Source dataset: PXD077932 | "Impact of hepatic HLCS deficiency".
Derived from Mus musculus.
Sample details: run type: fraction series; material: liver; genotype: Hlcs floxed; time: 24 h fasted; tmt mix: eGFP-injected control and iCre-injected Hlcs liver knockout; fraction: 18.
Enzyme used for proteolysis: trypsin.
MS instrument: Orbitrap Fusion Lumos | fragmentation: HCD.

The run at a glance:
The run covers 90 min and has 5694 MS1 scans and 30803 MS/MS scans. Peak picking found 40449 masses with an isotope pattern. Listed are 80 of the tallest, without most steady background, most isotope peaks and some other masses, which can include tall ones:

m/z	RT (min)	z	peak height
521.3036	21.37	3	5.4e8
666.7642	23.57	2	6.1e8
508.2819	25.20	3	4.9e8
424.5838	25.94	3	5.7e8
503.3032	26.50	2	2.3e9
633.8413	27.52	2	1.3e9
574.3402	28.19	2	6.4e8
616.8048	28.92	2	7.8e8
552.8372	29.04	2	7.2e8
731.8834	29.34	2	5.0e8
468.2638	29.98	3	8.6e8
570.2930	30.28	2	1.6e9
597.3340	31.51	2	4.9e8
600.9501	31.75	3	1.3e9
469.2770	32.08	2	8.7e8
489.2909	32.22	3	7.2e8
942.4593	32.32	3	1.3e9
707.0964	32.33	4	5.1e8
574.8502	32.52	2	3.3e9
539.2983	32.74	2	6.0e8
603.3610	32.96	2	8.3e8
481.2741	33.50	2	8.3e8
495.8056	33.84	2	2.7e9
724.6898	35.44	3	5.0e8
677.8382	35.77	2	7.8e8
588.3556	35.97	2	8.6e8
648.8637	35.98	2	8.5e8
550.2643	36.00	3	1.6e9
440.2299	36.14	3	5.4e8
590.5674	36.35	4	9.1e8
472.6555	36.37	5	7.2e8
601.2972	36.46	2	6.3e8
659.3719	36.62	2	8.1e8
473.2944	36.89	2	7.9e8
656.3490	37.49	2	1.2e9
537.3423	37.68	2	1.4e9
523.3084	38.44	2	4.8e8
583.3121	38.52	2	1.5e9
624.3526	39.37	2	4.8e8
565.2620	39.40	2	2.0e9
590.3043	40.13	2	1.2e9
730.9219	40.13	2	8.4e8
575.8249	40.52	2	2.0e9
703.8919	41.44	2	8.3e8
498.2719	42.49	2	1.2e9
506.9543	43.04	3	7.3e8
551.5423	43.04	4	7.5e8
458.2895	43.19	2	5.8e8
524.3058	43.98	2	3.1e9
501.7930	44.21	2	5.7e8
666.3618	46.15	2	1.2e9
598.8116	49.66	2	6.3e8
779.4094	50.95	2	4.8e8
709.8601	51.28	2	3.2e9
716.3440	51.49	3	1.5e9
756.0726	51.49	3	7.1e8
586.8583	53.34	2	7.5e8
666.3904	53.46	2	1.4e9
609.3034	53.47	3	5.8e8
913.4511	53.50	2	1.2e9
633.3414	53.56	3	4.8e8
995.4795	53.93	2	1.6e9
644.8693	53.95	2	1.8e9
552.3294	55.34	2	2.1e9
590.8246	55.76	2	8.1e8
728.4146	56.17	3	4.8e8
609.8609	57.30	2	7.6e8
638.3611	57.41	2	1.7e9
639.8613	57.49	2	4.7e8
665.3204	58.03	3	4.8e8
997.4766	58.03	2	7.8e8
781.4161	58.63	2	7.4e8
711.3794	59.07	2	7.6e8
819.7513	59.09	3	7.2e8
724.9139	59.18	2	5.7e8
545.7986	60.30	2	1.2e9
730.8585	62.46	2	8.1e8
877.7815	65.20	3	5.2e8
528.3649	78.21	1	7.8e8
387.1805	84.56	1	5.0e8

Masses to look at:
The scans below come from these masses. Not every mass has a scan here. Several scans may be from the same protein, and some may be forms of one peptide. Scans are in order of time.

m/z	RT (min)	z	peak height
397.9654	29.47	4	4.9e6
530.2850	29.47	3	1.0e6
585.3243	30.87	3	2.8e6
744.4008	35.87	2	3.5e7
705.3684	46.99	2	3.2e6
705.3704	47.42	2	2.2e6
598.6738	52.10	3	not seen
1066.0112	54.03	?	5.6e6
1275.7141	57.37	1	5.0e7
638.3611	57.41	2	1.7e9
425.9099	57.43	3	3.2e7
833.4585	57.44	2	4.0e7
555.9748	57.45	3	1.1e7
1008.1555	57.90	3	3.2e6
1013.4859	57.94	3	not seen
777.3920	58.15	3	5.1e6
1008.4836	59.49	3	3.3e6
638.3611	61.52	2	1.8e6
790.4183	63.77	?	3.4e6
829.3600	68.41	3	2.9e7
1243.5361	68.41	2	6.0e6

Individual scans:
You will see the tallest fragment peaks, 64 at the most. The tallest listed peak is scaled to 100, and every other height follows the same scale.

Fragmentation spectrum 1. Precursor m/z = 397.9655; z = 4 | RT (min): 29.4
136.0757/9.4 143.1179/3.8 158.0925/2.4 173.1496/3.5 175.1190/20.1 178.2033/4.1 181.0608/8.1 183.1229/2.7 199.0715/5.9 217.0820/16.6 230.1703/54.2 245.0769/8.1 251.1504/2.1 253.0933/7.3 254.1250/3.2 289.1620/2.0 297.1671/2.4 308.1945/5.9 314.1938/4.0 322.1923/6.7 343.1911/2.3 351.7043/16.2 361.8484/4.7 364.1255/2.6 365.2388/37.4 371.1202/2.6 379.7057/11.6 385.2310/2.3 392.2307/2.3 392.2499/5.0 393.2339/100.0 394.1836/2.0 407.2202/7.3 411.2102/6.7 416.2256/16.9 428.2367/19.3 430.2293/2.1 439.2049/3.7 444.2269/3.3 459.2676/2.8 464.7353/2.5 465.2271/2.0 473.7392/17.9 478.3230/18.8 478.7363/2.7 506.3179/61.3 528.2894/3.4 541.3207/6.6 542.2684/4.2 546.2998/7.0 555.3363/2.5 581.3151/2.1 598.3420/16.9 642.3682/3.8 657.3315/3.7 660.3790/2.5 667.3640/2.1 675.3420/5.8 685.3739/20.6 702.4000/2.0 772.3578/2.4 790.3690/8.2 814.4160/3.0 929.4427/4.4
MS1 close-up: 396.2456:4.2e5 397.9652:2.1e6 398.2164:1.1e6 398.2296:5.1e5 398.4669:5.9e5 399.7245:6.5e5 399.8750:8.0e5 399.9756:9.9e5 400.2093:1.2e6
Interpretation: [+229.1629]-YLHDESGLNRR (confidence 99%)
From: Septin-2 (Septin2, P42208)
Explained peaks: 136.0757 (immonium Y); 158.0925 (y1-NH3); 175.1190 (y1); 199.0715 (int(ES-H2O)); 217.0820 (int(ES)); 230.1703 (intact tag); 245.0769 (int(DE)); 251.1504 (int(LH)); 253.0933 (int(HD)); 314.1938 (y2-NH3); 322.1923 (b3^2); 343.1911 (y6-NH3^2); 351.7043 (y6^2); 361.8484 (y9^3); 365.2388 (a1); 379.7057 (b4^2); 393.2339 (b1); 407.2202 (y7-H2O^2); 416.2256 (y7^2); 428.2367 (y3-NH3); 444.2269 (b5^2); 464.7353 (y8-H2O^2); 465.2271 (y8-NH3^2); 473.7392 (y8^2); 478.3230 (a2); 478.7363 (b6-H2O^2); 506.3179 (b2); 541.3207 (y4-NH3); 542.2684 (y9^2); 598.3420 (y5-NH3); 685.3739 (y6-NH3); 702.4000 (y6); 814.4160 (y7-NH3); 929.4427 (y8-NH3)

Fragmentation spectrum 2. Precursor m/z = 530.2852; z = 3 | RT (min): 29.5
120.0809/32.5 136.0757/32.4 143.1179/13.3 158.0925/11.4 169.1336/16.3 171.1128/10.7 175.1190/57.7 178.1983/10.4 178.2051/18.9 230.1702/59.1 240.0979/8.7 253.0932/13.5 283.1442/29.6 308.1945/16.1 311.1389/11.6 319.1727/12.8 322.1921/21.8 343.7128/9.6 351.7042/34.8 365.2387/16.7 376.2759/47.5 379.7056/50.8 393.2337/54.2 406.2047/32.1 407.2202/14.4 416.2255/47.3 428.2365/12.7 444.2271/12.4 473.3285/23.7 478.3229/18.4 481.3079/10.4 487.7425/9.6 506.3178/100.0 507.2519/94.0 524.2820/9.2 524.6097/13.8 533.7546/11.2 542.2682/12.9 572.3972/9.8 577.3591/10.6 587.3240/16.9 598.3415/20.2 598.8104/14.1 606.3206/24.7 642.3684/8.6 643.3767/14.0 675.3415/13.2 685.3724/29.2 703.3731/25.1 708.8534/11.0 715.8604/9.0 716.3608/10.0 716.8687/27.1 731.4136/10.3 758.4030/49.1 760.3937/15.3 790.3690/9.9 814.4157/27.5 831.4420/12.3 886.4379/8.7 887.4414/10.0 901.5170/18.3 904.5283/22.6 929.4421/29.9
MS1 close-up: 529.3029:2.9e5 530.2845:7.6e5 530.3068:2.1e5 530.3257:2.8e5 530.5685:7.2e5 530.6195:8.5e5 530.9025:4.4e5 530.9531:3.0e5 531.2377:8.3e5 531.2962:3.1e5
Same neutral mass as scan 1, at another charge and at about the same time. Shared peaks include that scan's b2, b3^2, b4^2, b5^2, y1, y6^2, y7^2 and y9^2.
Interpretation: [+229.1629]-YLHDESGLNRR (confidence 99%)
From: Septin-2 (Septin2, P42208)
Explained peaks: 136.0757 (immonium Y); 143.1179 (int(GL-CO)); 158.0925 (y1-NH3); 171.1128 (int(GL)); 175.1190 (y1); 230.1702 (intact tag); 253.0932 (int(HD)); 322.1921 (b3^2); 351.7042 (y6^2); 365.2387 (a1); 379.7056 (b4^2); 393.2337 (b1); 407.2202 (y7-H2O^2); 416.2255 (y7^2); 428.2365 (y3-NH3); 444.2271 (b5^2); 478.3229 (a2); 487.7425 (b6^2); 506.3178 (b2); 507.2519 (b7-H2O^2); 524.2820 (precursor-H2O^3); 524.6097 (precursor-NH3^3); 533.7546 (y9-NH3^2); 542.2682 (y9^2); 598.3415 (y5-NH3); 598.8104 (y10^2); 643.3767 (b3); 685.3724 (y6-NH3); 758.4030 (b4); 814.4157 (y7-NH3); 831.4420 (y7); 887.4414 (b5); 929.4421 (y8-NH3)

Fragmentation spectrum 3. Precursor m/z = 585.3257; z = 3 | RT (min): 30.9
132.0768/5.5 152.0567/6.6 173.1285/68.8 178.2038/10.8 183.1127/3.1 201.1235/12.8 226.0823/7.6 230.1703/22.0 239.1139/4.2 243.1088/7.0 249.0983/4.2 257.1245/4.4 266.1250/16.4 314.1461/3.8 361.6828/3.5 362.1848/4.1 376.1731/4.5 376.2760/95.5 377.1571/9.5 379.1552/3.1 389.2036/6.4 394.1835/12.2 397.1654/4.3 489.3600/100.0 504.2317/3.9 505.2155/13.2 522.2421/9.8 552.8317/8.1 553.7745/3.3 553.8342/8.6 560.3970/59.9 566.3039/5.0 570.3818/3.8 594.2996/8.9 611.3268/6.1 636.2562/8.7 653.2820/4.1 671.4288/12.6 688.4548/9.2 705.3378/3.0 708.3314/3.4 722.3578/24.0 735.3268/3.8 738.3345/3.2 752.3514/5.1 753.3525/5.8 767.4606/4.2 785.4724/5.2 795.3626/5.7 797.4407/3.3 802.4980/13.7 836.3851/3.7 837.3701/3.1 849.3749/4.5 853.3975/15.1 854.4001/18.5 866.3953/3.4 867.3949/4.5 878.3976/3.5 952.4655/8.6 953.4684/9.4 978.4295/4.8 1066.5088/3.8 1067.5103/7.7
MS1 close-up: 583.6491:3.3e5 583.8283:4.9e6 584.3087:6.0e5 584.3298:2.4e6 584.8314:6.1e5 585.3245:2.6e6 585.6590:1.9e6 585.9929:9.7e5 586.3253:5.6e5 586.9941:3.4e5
Interpretation: TVQQHQMVNQALK[+229.1629] (confidence 99%)
From: BolA-like protein 3 (Bola3, Q8CEI1)
Explained peaks: 173.1285 (a2); 183.1127 (b2-H2O); 201.1235 (b2); 230.1703 (intact tag); 243.1088 (int(NQ)); 257.1245 (int(QQ)); 266.1250 (int(QH)); 314.1461 (int(NQA)); 361.6828 (b6^2); 376.2760 (y1); 394.1835 (int(QQH)); 397.1654 (int(HQM)); 489.3600 (y2); 522.2421 (int(QQHQ)); 560.3970 (y3); 566.3039 (a5); 594.2996 (b5); 671.4288 (y4-NH3); 688.4548 (y4); 705.3378 (b6-NH3); 722.3578 (b6); 785.4724 (y5-NH3); 802.4980 (y5); 853.3975 (b7); 952.4655 (b8); 953.4684 (b8 isotope); 1066.5088 (b9)

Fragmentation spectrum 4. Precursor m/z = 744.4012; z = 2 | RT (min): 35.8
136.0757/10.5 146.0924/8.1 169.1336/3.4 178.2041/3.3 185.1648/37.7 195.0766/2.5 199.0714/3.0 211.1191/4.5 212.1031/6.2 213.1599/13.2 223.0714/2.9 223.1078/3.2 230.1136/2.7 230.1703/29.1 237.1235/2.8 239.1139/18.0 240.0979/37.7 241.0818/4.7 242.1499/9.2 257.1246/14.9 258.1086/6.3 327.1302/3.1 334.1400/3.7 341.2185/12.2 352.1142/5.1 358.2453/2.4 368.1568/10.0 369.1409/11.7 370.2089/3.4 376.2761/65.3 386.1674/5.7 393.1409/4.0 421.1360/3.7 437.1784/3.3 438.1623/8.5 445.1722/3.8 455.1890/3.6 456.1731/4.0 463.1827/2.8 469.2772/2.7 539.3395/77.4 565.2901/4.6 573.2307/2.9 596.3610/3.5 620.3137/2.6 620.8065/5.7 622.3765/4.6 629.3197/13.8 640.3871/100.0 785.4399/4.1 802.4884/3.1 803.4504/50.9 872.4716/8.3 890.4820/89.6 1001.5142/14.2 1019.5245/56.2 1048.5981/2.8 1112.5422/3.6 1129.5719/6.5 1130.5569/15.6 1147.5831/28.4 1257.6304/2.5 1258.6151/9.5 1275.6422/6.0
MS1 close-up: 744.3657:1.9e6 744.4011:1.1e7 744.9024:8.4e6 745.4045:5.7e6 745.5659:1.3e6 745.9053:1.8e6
Interpretation: VIQQESYTYK[+229.1629] (confidence 99%)
From: Eukaryotic translation initiation factor 3 subunit E (Eif3e, P60229)
Explained peaks: 136.0757 (immonium Y); 185.1648 (a2); 213.1599 (b2); 230.1136 (int(QE-CO)); 230.1703 (intact tag); 240.0979 (int(QE-H2O)); 242.1499 (int(IQ)); 257.1246 (int(QQ)); 258.1086 (int(QE)); 341.2185 (b3); 368.1568 (int(QQE-H2O)); 370.2089 (int(IQQ)); 376.2761 (y1); 386.1674 (int(QQE)); 469.2772 (b4); 539.3395 (y2); 565.2901 (y7-H2O^2); 622.3765 (y3-H2O); 629.3197 (y8-H2O^2); 640.3871 (y3); 785.4399 (y4-H2O); 803.4504 (y4); 872.4716 (y5-H2O); 890.4820 (y5); 1001.5142 (y6-H2O); 1019.5245 (y6); 1129.5719 (y7-H2O); 1130.5569 (y7-NH3); 1147.5831 (y7); 1257.6304 (y8-H2O); 1258.6151 (y8-NH3); 1275.6422 (y8)

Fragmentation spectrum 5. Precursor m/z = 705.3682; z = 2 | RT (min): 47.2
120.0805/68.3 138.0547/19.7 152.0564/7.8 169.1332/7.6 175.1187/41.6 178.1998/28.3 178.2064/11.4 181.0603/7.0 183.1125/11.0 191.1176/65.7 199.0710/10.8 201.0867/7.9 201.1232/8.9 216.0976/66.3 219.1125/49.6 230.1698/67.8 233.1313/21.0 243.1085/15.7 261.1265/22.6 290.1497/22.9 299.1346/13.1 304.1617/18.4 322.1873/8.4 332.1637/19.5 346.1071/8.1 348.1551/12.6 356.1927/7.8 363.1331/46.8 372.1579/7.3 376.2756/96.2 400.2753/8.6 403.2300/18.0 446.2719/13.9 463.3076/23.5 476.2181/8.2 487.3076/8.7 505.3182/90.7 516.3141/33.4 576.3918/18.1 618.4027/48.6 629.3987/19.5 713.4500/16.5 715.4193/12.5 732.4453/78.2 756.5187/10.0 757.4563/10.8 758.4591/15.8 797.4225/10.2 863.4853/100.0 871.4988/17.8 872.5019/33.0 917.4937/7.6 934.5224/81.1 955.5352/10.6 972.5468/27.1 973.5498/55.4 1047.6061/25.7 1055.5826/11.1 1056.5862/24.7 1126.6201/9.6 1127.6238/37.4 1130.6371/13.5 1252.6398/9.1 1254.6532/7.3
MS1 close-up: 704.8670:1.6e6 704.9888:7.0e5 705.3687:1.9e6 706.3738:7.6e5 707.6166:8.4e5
Interpretation: SQM[+15.9949]LAMNIEK[+229.1629] (confidence 99%)
From: Eukaryotic translation initiation factor 3 subunit E (Eif3e, P60229)
Explained peaks: 199.0710 (b2-NH3); 216.0976 (b2); 230.1698 (intact tag); 233.1313 (int(M[+15.9949]L-CO)); 261.1265 (int(M[+15.9949]L)); 299.1346 (b3-CH4SO); 332.1637 (int(M[+15.9949]LA)); 346.1071 (b3-NH3); 363.1331 (b3); 376.2756 (y1); 476.2181 (b4); 487.3076 (y2-H2O); 505.3182 (y2); 618.4027 (y3); 715.4193 (y4-NH3); 732.4453 (y4); 863.4853 (y5); 917.4937 (y6-NH3); 934.5224 (y6); 1047.6061 (y7); 1130.6371 (y8-CH4SO)

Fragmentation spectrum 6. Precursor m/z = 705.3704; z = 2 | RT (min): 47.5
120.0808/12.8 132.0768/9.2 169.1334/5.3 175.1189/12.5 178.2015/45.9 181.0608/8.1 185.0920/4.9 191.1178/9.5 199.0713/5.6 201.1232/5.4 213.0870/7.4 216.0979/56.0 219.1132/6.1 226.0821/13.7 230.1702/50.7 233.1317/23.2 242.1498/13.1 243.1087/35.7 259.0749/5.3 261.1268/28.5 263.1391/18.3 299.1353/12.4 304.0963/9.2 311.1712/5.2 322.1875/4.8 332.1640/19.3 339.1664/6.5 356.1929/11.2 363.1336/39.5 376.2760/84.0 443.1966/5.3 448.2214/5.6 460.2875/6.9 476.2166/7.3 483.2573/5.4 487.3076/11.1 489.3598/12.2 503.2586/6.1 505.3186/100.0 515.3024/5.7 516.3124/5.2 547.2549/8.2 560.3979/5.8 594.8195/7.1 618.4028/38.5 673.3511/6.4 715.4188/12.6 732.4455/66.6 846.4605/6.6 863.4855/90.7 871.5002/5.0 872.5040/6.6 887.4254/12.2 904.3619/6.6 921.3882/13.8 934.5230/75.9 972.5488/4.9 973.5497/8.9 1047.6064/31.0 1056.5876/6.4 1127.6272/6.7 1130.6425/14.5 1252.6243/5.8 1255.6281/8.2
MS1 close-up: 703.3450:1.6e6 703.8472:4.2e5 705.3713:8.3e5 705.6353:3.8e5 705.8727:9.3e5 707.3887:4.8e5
The same precursor as scan 5 and at about the same time. The peaks in common include that scan's b4, y1, y2, y3, y4, y5, y6 and y7.
Interpretation: SQM[+15.9949]LAMNIEK[+229.1629] (confidence 99%)
From: Eukaryotic translation initiation factor 3 subunit E (Eif3e, P60229)
Explained peaks: 199.0713 (b2-NH3); 216.0979 (b2); 230.1702 (intact tag); 233.1317 (int(M[+15.9949]L-CO)); 261.1268 (int(M[+15.9949]L)); 299.1353 (b3-CH4SO); 332.1640 (int(M[+15.9949]LA)); 363.1336 (b3); 376.2760 (y1); 448.2214 (a4); 476.2166 (b4); 483.2573 (b5-CH4SO); 487.3076 (y2-H2O); 505.3186 (y2); 515.3024 (y7-H2O^2); 547.2549 (b5); 618.4028 (y3); 715.4188 (y4-NH3); 732.4455 (y4); 846.4605 (y5-NH3); 863.4855 (y5); 934.5230 (y6); 1047.6064 (y7); 1130.6425 (y8-CH4SO)

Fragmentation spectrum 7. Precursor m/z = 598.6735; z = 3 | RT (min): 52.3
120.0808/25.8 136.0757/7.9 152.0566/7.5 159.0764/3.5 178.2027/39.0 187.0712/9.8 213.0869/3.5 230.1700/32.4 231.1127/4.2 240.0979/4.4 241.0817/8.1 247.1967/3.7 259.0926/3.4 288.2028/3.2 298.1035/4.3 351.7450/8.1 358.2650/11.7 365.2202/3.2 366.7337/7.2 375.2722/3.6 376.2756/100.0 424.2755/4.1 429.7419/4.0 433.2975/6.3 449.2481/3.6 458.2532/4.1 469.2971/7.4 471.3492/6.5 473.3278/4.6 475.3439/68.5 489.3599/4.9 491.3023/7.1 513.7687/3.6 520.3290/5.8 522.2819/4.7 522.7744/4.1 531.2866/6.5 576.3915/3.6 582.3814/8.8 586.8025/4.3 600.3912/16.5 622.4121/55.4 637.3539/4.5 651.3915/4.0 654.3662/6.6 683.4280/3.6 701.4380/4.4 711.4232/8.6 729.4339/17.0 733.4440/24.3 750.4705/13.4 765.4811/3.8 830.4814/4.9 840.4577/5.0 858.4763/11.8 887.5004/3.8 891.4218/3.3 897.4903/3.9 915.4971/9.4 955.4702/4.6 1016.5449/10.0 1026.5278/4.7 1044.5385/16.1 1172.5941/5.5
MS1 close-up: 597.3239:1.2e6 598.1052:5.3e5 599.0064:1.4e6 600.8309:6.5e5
Interpretation: [+229.1629]-KLEEEGEQFVK[+229.1629] (confidence 60%); alternatively K[+229.1629]LEEEGEQFVK[+229.1629] (confidence 35%)
Same sequence; the site is what is uncertain.
From: Sterol carrier protein 2 (Scp2, P32020)
Explained peaks (first sequence): 120.0808 (immonium F); 159.0764 (int(EG-CO)); 187.0712 (int(EG)); 230.1700 (intact tag); 241.0817 (int(EE-H2O)); 259.0926 (int(EE)); 358.2650 (b1); 365.2202 (b4^2); 376.2756 (y1); 429.7419 (b5^2); 449.2481 (b6-H2O^2); 458.2532 (b6^2); 471.3492 (b2); 475.3439 (y2); 513.7687 (b7-H2O^2); 522.7744 (b7^2); 582.3814 (b3-H2O); 586.8025 (b8^2); 600.3912 (b3); 622.4121 (y3); 701.4380 (a4); 711.4232 (b4-H2O); 729.4339 (b4); 733.4440 (y4-NH3); 750.4705 (y4); 830.4814 (a5); 840.4577 (b5-H2O); 858.4763 (b5); 887.5004 (a6); 897.4903 (b6-H2O); 915.4971 (b6); 1016.5449 (a7); 1026.5278 (b7-H2O); 1044.5385 (b7); 1172.5941 (b8)

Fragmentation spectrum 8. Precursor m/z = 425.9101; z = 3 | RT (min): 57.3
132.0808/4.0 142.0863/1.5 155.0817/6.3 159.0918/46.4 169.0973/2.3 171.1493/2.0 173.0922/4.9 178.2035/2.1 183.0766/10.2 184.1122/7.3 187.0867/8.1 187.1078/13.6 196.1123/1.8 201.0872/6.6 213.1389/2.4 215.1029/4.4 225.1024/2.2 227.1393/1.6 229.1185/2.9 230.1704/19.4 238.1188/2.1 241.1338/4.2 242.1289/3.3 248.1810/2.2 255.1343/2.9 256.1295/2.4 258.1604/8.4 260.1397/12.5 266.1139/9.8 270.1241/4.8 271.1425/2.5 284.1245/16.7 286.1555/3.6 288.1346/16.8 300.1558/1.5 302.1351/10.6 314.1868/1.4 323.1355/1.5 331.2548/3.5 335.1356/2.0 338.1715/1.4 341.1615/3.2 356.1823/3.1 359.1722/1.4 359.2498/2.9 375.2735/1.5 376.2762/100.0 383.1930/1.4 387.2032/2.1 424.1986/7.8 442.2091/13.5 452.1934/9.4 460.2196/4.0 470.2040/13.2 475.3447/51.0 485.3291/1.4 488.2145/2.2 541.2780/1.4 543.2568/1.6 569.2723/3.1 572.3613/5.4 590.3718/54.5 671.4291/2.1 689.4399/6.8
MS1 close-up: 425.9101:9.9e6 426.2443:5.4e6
Interpretation: EATWVVDVK[+229.1629] (confidence 99%)
From: Sterol carrier protein 2 (Scp2, P32020)
Explained peaks: 159.0918 (immonium W); 173.0922 (a2); 183.0766 (b2-H2O); 187.1078 (int(VD-CO)); 201.0872 (b2); 215.1029 (int(VD)); 230.1704 (intact tag); 258.1604 (int(WV-CO)); 260.1397 (int(TW-CO)); 270.1241 (int(TW-H2O)); 284.1245 (b3-H2O); 286.1555 (int(WV)); 288.1346 (int(TW)); 302.1351 (b3); 341.1615 (int(ATW-H2O)); 359.1722 (int(ATW)); 359.2498 (y1-NH3); 376.2762 (y1); 387.2032 (int(TWV)); 460.2196 (a4); 470.2040 (b4-H2O); 475.3447 (y2); 488.2145 (b4); 569.2723 (b5-H2O); 572.3613 (y3-H2O); 590.3718 (y3); 671.4291 (y4-H2O); 689.4399 (y4)

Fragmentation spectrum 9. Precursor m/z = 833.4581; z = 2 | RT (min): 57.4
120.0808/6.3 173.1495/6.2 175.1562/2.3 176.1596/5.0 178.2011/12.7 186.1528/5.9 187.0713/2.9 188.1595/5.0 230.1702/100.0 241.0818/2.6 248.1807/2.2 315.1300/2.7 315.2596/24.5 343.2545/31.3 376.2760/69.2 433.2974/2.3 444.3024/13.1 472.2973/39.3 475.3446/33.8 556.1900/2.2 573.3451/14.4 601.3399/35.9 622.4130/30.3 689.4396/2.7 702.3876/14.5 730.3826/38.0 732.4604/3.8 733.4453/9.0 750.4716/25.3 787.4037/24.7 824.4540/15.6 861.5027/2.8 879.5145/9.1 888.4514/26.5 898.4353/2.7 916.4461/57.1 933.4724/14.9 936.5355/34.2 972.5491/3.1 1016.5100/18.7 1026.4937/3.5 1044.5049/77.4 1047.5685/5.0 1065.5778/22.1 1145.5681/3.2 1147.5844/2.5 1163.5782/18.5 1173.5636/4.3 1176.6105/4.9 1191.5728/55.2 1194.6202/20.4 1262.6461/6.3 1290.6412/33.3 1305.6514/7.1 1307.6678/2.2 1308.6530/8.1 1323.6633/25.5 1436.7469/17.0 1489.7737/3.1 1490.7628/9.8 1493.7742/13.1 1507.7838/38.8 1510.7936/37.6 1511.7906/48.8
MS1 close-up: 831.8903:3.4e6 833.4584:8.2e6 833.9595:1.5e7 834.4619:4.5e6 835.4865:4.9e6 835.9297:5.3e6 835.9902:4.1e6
Interpretation: [+229.1629]-LEEEGEQFVK[+229.1629] (confidence 99%)
From: Sterol carrier protein 2 (Scp2, P32020)
Explained peaks: 120.0808 (immonium F); 187.0713 (int(EG)); 230.1702 (intact tag); 315.1300 (int(GEQ)); 315.2596 (a1); 343.2545 (b1); 376.2760 (y1); 444.3024 (a2); 472.2973 (b2); 475.3446 (y2); 573.3451 (a3); 601.3399 (b3); 622.4130 (y3); 702.3876 (a4); 730.3826 (b4); 732.4604 (y4-H2O); 733.4453 (y4-NH3); 750.4716 (y4); 787.4037 (b5); 824.4540 (precursor-H2O^2); 861.5027 (y5-H2O); 879.5145 (y5); 888.4514 (a6); 898.4353 (b6-H2O); 916.4461 (b6); 936.5355 (y6); 1016.5100 (a7); 1026.4937 (b7-H2O); 1044.5049 (b7); 1047.5685 (y7-H2O); 1065.5778 (y7); 1163.5782 (a8); 1173.5636 (b8-H2O); 1176.6105 (y8-H2O); 1191.5728 (b8); 1194.6202 (y8); 1262.6461 (a9); 1290.6412 (b9); 1305.6514 (y9-H2O); 1323.6633 (y9)

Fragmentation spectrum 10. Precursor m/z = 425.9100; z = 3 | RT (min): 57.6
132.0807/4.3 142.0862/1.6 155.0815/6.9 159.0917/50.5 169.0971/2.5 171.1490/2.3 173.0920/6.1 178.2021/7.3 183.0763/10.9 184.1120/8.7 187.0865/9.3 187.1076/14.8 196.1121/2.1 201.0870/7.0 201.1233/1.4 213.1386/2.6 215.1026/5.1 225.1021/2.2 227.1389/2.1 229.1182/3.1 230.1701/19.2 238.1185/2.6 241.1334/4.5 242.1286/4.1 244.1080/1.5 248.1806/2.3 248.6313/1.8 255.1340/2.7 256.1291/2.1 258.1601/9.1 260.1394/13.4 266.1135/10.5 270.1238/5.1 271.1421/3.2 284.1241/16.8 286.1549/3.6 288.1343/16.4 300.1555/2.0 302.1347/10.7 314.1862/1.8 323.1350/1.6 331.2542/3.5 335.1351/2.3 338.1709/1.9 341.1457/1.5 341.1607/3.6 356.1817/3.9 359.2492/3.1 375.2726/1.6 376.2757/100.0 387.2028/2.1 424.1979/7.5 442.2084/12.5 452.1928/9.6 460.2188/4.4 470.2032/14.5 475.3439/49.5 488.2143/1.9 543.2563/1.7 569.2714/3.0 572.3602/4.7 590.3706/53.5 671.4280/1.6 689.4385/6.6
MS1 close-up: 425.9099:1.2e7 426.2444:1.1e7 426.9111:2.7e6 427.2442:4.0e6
Same precursor as scan 8 and at about the same time. The peaks in common include scan 8's b2, b3, b4, y1, y2, y3 and y4.
Interpretation: EATWVVDVK[+229.1629] (confidence 99%)
From: Sterol carrier protein 2 (Scp2, P32020)
Explained peaks: 159.0917 (immonium W); 173.0920 (a2); 183.0763 (b2-H2O); 187.1076 (int(VD-CO)); 201.0870 (b2); 215.1026 (int(VD)); 230.1701 (intact tag); 258.1601 (int(WV-CO)); 260.1394 (int(TW-CO)); 270.1238 (int(TW-H2O)); 284.1241 (b3-H2O); 286.1549 (int(WV)); 288.1343 (int(TW)); 302.1347 (b3); 359.2492 (y1-NH3); 376.2757 (y1); 387.2028 (int(TWV)); 460.2188 (a4); 470.2032 (b4-H2O); 475.3439 (y2); 488.2143 (b4); 569.2714 (b5-H2O); 572.3602 (y3-H2O); 590.3706 (y3); 671.4280 (y4-H2O); 689.4385 (y4)

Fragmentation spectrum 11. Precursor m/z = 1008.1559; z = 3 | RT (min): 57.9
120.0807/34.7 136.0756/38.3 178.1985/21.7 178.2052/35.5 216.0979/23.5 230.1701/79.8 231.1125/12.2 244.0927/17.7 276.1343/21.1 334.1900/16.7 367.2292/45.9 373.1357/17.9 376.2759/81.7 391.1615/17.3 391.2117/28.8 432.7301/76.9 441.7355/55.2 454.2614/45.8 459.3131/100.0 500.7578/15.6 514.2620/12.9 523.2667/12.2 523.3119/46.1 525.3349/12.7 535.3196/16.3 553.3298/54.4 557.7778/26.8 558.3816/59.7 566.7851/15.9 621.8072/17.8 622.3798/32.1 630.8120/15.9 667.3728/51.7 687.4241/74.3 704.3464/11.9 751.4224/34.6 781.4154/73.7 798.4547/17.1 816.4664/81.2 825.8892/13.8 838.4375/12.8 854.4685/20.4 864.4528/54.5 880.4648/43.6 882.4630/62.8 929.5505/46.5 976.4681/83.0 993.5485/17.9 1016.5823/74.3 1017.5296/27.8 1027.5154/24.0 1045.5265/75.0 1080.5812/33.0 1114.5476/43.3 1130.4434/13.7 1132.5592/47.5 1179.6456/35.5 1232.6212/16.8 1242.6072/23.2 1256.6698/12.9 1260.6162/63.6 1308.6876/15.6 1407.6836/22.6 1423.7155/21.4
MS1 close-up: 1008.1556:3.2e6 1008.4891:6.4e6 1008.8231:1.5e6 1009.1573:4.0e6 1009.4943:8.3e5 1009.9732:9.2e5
Interpretation: [+229.1629]-HSVNNTYSQFQDEYSLEEVM[+15.9949]K[+229.1629] (confidence 99%)
From: Sterol carrier protein 2 (Scp2, P32020)
Explained peaks: 120.0807 (immonium F); 136.0756 (immonium Y); 216.0979 (int(NT)); 230.1701 (intact tag); 244.0927 (int(QD)); 276.1343 (int(QF)); 334.1900 (b4^2); 367.2292 (b1); 373.1357 (int(QDE)); 376.2759 (y1); 391.1615 (int(FQD)); 391.2117 (b5^2); 432.7301 (b6-H2O^2); 441.7355 (b6^2); 454.2614 (b2); 459.3131 (y2-CH4SO); 514.2620 (b7-H2O^2); 523.2667 (b7^2); 523.3119 (y2); 525.3349 (a3); 535.3196 (b3-H2O); 553.3298 (b3); 557.7778 (b8-H2O^2); 558.3816 (y3-CH4SO); 566.7851 (b8^2); 621.8072 (b9-H2O^2); 622.3798 (y3); 630.8120 (b9^2); 667.3728 (b4); 687.4241 (y4-CH4SO); 704.3464 (b10^2); 751.4224 (y4); 781.4154 (b5); 816.4664 (y5-CH4SO); 825.8892 (b12^2); 854.4685 (a6); 864.4528 (b6-H2O); 880.4648 (y5); 882.4630 (b6); 929.5505 (y6-CH4SO); 993.5485 (y6); 1016.5823 (y7-CH4SO); 1017.5296 (a7); 1027.5154 (b7-H2O); 1045.5265 (b7); 1080.5812 (y7); 1114.5476 (b8-H2O); 1132.5592 (b8); 1179.6456 (y8-CH4SO); 1232.6212 (a9); 1242.6072 (b9-H2O); 1260.6162 (b9); 1308.6876 (y9-CH4SO); 1407.6836 (b10); 1423.7155 (y10-CH4SO)

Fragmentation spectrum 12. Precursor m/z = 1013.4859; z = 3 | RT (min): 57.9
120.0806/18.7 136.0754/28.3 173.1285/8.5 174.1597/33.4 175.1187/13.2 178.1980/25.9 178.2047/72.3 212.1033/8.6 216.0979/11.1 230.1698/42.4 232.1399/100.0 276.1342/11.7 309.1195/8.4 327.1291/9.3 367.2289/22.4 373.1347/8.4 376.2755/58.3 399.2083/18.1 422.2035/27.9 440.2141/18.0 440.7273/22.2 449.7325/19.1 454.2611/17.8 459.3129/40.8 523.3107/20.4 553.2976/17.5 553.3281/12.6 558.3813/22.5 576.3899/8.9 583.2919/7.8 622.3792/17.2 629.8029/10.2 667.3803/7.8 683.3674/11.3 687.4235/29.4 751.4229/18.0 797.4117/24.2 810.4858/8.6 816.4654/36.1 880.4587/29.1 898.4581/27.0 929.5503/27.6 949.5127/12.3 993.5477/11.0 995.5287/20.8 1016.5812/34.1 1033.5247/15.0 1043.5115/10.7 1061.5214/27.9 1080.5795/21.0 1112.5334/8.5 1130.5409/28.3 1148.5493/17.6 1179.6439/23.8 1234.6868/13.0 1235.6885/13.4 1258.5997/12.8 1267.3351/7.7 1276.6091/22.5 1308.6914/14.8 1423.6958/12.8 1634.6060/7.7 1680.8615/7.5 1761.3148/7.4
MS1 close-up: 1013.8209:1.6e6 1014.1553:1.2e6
Interpretation: not identified

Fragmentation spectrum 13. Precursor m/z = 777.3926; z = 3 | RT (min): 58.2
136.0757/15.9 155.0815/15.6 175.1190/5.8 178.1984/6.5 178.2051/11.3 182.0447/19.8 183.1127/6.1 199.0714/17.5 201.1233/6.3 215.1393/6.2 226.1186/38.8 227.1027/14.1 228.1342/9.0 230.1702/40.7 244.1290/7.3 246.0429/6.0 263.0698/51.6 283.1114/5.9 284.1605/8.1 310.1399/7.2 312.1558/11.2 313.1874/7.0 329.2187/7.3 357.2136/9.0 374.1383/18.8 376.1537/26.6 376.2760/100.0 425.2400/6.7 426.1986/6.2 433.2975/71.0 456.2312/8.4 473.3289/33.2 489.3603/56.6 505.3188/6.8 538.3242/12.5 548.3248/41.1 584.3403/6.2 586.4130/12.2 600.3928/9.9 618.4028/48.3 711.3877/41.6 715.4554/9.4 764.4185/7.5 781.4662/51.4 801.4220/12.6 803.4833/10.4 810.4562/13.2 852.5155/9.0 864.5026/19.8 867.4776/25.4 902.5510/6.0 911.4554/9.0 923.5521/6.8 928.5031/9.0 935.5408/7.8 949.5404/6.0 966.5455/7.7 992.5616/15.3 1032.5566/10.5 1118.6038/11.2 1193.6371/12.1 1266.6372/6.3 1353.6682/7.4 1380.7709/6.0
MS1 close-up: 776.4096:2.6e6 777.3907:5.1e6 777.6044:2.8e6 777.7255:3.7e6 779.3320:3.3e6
Interpretation: ATAIQVTDISGGC[+57.0215]GAM[+15.9949]YEIK[+229.1629] (confidence 90%)
From: BolA-like protein 3 (Bola3, Q8CEI1)
Explained peaks: 136.0757 (immonium Y); 155.0815 (b2-H2O); 226.1186 (b3-H2O); 230.1702 (intact tag); 244.1290 (b3); 313.1874 (int(AIQ)); 329.2187 (a4); 357.2136 (b4); 376.2760 (y1); 489.3603 (y2); 584.3403 (b6); 600.3928 (y3-H2O); 618.4028 (y3); 781.4662 (y4); 864.5026 (y5-CH4SO); 928.5031 (y5); 935.5408 (y6-CH4SO); 992.5616 (y7-CH4SO); 1266.6372 (y10-CH4SO); 1353.6682 (y11-CH4SO)

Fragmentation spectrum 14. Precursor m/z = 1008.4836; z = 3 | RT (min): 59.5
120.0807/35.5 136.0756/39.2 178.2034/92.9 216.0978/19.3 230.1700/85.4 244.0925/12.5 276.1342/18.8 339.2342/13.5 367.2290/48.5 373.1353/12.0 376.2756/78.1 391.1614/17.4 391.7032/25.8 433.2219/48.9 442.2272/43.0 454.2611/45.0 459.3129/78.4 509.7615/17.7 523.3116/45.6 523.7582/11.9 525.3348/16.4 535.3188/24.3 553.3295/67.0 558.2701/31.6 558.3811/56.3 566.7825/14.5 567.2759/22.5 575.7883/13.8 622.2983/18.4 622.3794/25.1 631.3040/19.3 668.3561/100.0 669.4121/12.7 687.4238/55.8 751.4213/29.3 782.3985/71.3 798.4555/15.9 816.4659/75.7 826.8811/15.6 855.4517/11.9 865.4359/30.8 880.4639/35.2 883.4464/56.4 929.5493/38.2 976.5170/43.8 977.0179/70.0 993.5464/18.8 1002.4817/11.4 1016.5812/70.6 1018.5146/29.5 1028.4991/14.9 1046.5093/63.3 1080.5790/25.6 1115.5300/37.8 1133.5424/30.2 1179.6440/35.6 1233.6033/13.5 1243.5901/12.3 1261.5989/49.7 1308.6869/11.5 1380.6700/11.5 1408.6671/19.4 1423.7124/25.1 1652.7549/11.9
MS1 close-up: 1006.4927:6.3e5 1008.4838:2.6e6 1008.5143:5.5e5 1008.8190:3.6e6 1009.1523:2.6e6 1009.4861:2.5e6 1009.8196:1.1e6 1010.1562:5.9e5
Against scan 11, the neutral mass is about 0.98 Da heavier. The peaks in common include that scan's b3, y1, y2, y3, y4, y5, y6 and y7. Moved by the same mass, divided by the ion's charge: that scan's b4 to 668.3561, b5 to 782.3985, b5^2 to 391.7032, b6 to 883.4464, b6^2 to 442.2272.
Interpretation: [+229.1629]-HSVN[+0.9840]NTYSQFQDEYSLEEVM[+15.9949]K[+229.1629] (confidence 90%); alternatively [+229.1629]-HSVNN[+0.9840]TYSQFQDEYSLEEVM[+15.9949]K[+229.1629] (confidence 5%)
Same sequence; the site is what is uncertain.
From: Sterol carrier protein 2 (Scp2, P32020)
Explained peaks (first sequence): 120.0807 (immonium F); 136.0756 (immonium Y); 216.0978 (int(NT)); 230.1700 (intact tag); 244.0925 (int(QD)); 276.1342 (int(QF)); 339.2342 (a1); 367.2290 (b1); 373.1353 (int(QDE)); 376.2756 (y1); 391.1614 (int(FQD)); 391.7032 (b5^2); 433.2219 (b6-H2O^2); 442.2272 (b6^2); 454.2611 (b2); 459.3129 (y2-CH4SO); 523.3116 (y2); 523.7582 (b7^2); 525.3348 (a3); 535.3188 (b3-H2O); 553.3295 (b3); 558.2701 (b8-H2O^2); 558.3811 (y3-CH4SO); 567.2759 (b8^2); 622.2983 (b9-H2O^2); 622.3794 (y3); 631.3040 (b9^2); 668.3561 (b4); 687.4238 (y4-CH4SO); 751.4213 (y4); 782.3985 (b5); 816.4659 (y5-CH4SO); 855.4517 (a6); 865.4359 (b6-H2O); 880.4639 (y5); 883.4464 (b6); 929.5493 (y6-CH4SO); 976.5170 (y6-NH3); 993.5464 (y6); 1002.4817 (precursor-H2O^3); 1016.5812 (y7-CH4SO); 1018.5146 (a7); 1028.4991 (b7-H2O); 1046.5093 (b7); 1080.5790 (y7); 1115.5300 (b8-H2O); 1133.5424 (b8); 1179.6440 (y8-CH4SO); 1233.6033 (a9); 1243.5901 (b9-H2O); 1261.5989 (b9); 1308.6869 (y9-CH4SO); 1380.6700 (a10); 1408.6671 (b10); 1423.7124 (y10-CH4SO)

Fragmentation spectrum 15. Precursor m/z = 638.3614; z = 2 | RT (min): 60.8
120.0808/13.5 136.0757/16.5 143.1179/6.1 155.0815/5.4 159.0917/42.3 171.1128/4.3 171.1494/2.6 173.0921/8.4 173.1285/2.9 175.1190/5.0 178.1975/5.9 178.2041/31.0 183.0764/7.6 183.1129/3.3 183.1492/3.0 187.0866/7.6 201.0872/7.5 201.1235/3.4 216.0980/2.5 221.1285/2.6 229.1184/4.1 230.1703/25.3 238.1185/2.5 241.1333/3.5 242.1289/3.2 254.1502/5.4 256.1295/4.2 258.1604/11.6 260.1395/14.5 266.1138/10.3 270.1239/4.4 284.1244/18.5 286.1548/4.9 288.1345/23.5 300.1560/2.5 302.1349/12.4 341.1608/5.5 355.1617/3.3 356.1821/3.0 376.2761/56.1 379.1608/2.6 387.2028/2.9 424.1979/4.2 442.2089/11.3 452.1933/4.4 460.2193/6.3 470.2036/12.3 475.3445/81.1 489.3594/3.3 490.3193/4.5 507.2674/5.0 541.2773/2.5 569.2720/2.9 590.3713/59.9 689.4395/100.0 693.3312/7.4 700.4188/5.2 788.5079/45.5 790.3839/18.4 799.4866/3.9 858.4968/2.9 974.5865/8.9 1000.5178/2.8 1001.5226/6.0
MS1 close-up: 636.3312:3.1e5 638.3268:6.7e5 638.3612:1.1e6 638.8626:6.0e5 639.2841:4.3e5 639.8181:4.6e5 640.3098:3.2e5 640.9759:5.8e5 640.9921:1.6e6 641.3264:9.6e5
Same neutral mass as scan 10, in a different charge state, but 3 min later. Recurring here: that scan's b2, b3, y1, y2, y3 and y4.
Interpretation: EATWVVDVK[+229.1629] (confidence 99%)
From: Sterol carrier protein 2 (Scp2, P32020)
Explained peaks: 159.0917 (immonium W); 173.0921 (a2); 183.0764 (b2-H2O); 201.0872 (b2); 230.1703 (intact tag); 258.1604 (int(WV-CO)); 260.1395 (int(TW-CO)); 270.1239 (int(TW-H2O)); 284.1244 (b3-H2O); 286.1548 (int(WV)); 288.1345 (int(TW)); 302.1349 (b3); 376.2761 (y1); 387.2028 (int(TWV)); 470.2036 (b4-H2O); 475.3445 (y2); 569.2720 (b5-H2O); 590.3713 (y3); 689.4395 (y4); 788.5079 (y5); 974.5865 (y6)

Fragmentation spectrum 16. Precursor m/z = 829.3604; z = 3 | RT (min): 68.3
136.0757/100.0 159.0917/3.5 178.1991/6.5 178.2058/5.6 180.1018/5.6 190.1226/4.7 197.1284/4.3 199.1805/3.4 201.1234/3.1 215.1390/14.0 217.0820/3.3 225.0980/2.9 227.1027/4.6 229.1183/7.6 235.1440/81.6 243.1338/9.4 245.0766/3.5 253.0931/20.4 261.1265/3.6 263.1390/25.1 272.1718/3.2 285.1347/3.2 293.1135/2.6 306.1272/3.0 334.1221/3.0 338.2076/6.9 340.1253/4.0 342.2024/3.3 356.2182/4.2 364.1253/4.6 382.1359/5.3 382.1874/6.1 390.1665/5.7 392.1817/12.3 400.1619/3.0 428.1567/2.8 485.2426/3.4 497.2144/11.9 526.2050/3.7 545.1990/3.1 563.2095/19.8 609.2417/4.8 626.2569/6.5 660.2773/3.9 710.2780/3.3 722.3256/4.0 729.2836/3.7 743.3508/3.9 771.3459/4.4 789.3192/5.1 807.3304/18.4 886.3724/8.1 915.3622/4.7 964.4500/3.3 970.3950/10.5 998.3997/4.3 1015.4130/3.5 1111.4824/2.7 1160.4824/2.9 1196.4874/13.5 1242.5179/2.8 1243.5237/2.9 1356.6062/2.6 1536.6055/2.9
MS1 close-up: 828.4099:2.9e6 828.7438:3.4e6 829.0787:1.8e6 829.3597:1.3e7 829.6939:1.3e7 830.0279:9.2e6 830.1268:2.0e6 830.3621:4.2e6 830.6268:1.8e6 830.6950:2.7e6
Interpretation: YVELLM[+15.9949]WSDHPEYPFHDEY (confidence 85%)
From: Aldo-keto reductase family 1 member D1 (Akr1d1, Q8VCX1)
Explained peaks: 136.0757 (immonium Y); 159.0917 (immonium W); 201.1234 (int(VE-CO)); 215.1390 (int(EL-CO)); 217.0820 (int(DE-CO)); 225.0980 (int(DH-CO)); 227.1027 (int(PE)); 229.1183 (int(VE)); 235.1440 (a2); 243.1338 (int(EL)); 245.0766 (int(DE)); 253.0931 (int(DH)); 261.1265 (int(LM[+15.9949])); 263.1390 (b2); 285.1347 (int(FH)); 293.1135 (y2-H2O); 306.1272 (int(M[+15.9949]W-CO)); 334.1221 (int(M[+15.9949]W)); 338.2076 (int(ELL-H2O)); 340.1253 (int(SDH)); 342.2024 (int(VEL)); 356.2182 (int(ELL)); 364.1253 (int(HDE-H2O)); 382.1359 (int(HDE)); 382.1874 (int(PFH)); 390.1665 (int(PEY)); 392.1817 (b3); 400.1619 (int(FHD)); 497.2144 (int(PFHD)); 526.2050 (int(WSDH)); 545.1990 (y4-H2O); 563.2095 (y4); 626.2569 (int(PFHDE)); 710.2780 (y5); 771.3459 (int(PEYPFH)); 789.3192 (y6-H2O); 807.3304 (y6); 970.3950 (y7); 1196.4874 (y9)

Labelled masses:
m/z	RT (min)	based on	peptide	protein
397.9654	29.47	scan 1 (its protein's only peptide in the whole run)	[+229.1629]-YLHDESGLNRR	Septin2 (rests on one peptide)
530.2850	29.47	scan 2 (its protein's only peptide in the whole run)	[+229.1629]-YLHDESGLNRR	Septin2 (rests on one peptide)
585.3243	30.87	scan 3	TVQQHQMVNQALK[+229.1629]	Bola3
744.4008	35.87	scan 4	VIQQESYTYK[+229.1629]	Eif3e
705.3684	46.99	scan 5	SQM[+15.9949]LAMNIEK[+229.1629]	Eif3e
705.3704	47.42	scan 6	SQM[+15.9949]LAMNIEK[+229.1629]	Eif3e
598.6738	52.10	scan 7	[+229.1629]-KLEEEGEQFVK[+229.1629] (site uncertain)	Scp2
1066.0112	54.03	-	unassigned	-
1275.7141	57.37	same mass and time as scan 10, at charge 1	EATWVVDVK[+229.1629]	Scp2
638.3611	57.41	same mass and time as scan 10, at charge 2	EATWVVDVK[+229.1629]	Scp2
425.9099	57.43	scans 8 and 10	EATWVVDVK[+229.1629]	Scp2
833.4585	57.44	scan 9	[+229.1629]-LEEEGEQFVK[+229.1629]	Scp2
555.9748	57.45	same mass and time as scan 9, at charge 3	[+229.1629]-LEEEGEQFVK[+229.1629]	Scp2
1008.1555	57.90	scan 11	[+229.1629]-HSVNNTYSQFQDEYSLEEVM[+15.9949]K[+229.1629]	Scp2
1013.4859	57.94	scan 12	unassigned	-
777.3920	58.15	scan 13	ATAIQVTDISGGC[+57.0215]GAM[+15.9949]YEIK[+229.1629]	Bola3
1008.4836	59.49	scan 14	[+229.1629]-HSVN[+0.9840]NTYSQFQDEYSLEEVM[+15.9949]K[+229.1629] (site uncertain)	Scp2
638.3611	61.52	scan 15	EATWVVDVK[+229.1629]	Scp2
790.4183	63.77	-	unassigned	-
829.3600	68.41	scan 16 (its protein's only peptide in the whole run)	YVELLM[+15.9949]WSDHPEYPFHDEY	Akr1d1 (rests on one peptide)
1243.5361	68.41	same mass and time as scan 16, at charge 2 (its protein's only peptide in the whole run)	YVELLM[+15.9949]WSDHPEYPFHDEY	Akr1d1 (rests on one peptide)

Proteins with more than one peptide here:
- Scans 3 and 13: 2 peptides of BolA-like protein 3 (Bola3, Q8CEI1). These scans cover residues 50-69 and 80-92 of its 110 residues.
- Scans 4, 5 and 6: 2 peptides of Eukaryotic translation initiation factor 3 subunit E (Eif3e, P60229). These scans cover residues 280-289 and 415-424 of its 445 residues.
- Scans 7, 8, 9, 10, 11, 14 and 15: 4 peptides of Sterol carrier protein 2 (Scp2, P32020). These scans cover residues 191-211, 443-453 and 471-479 of its 547 residues.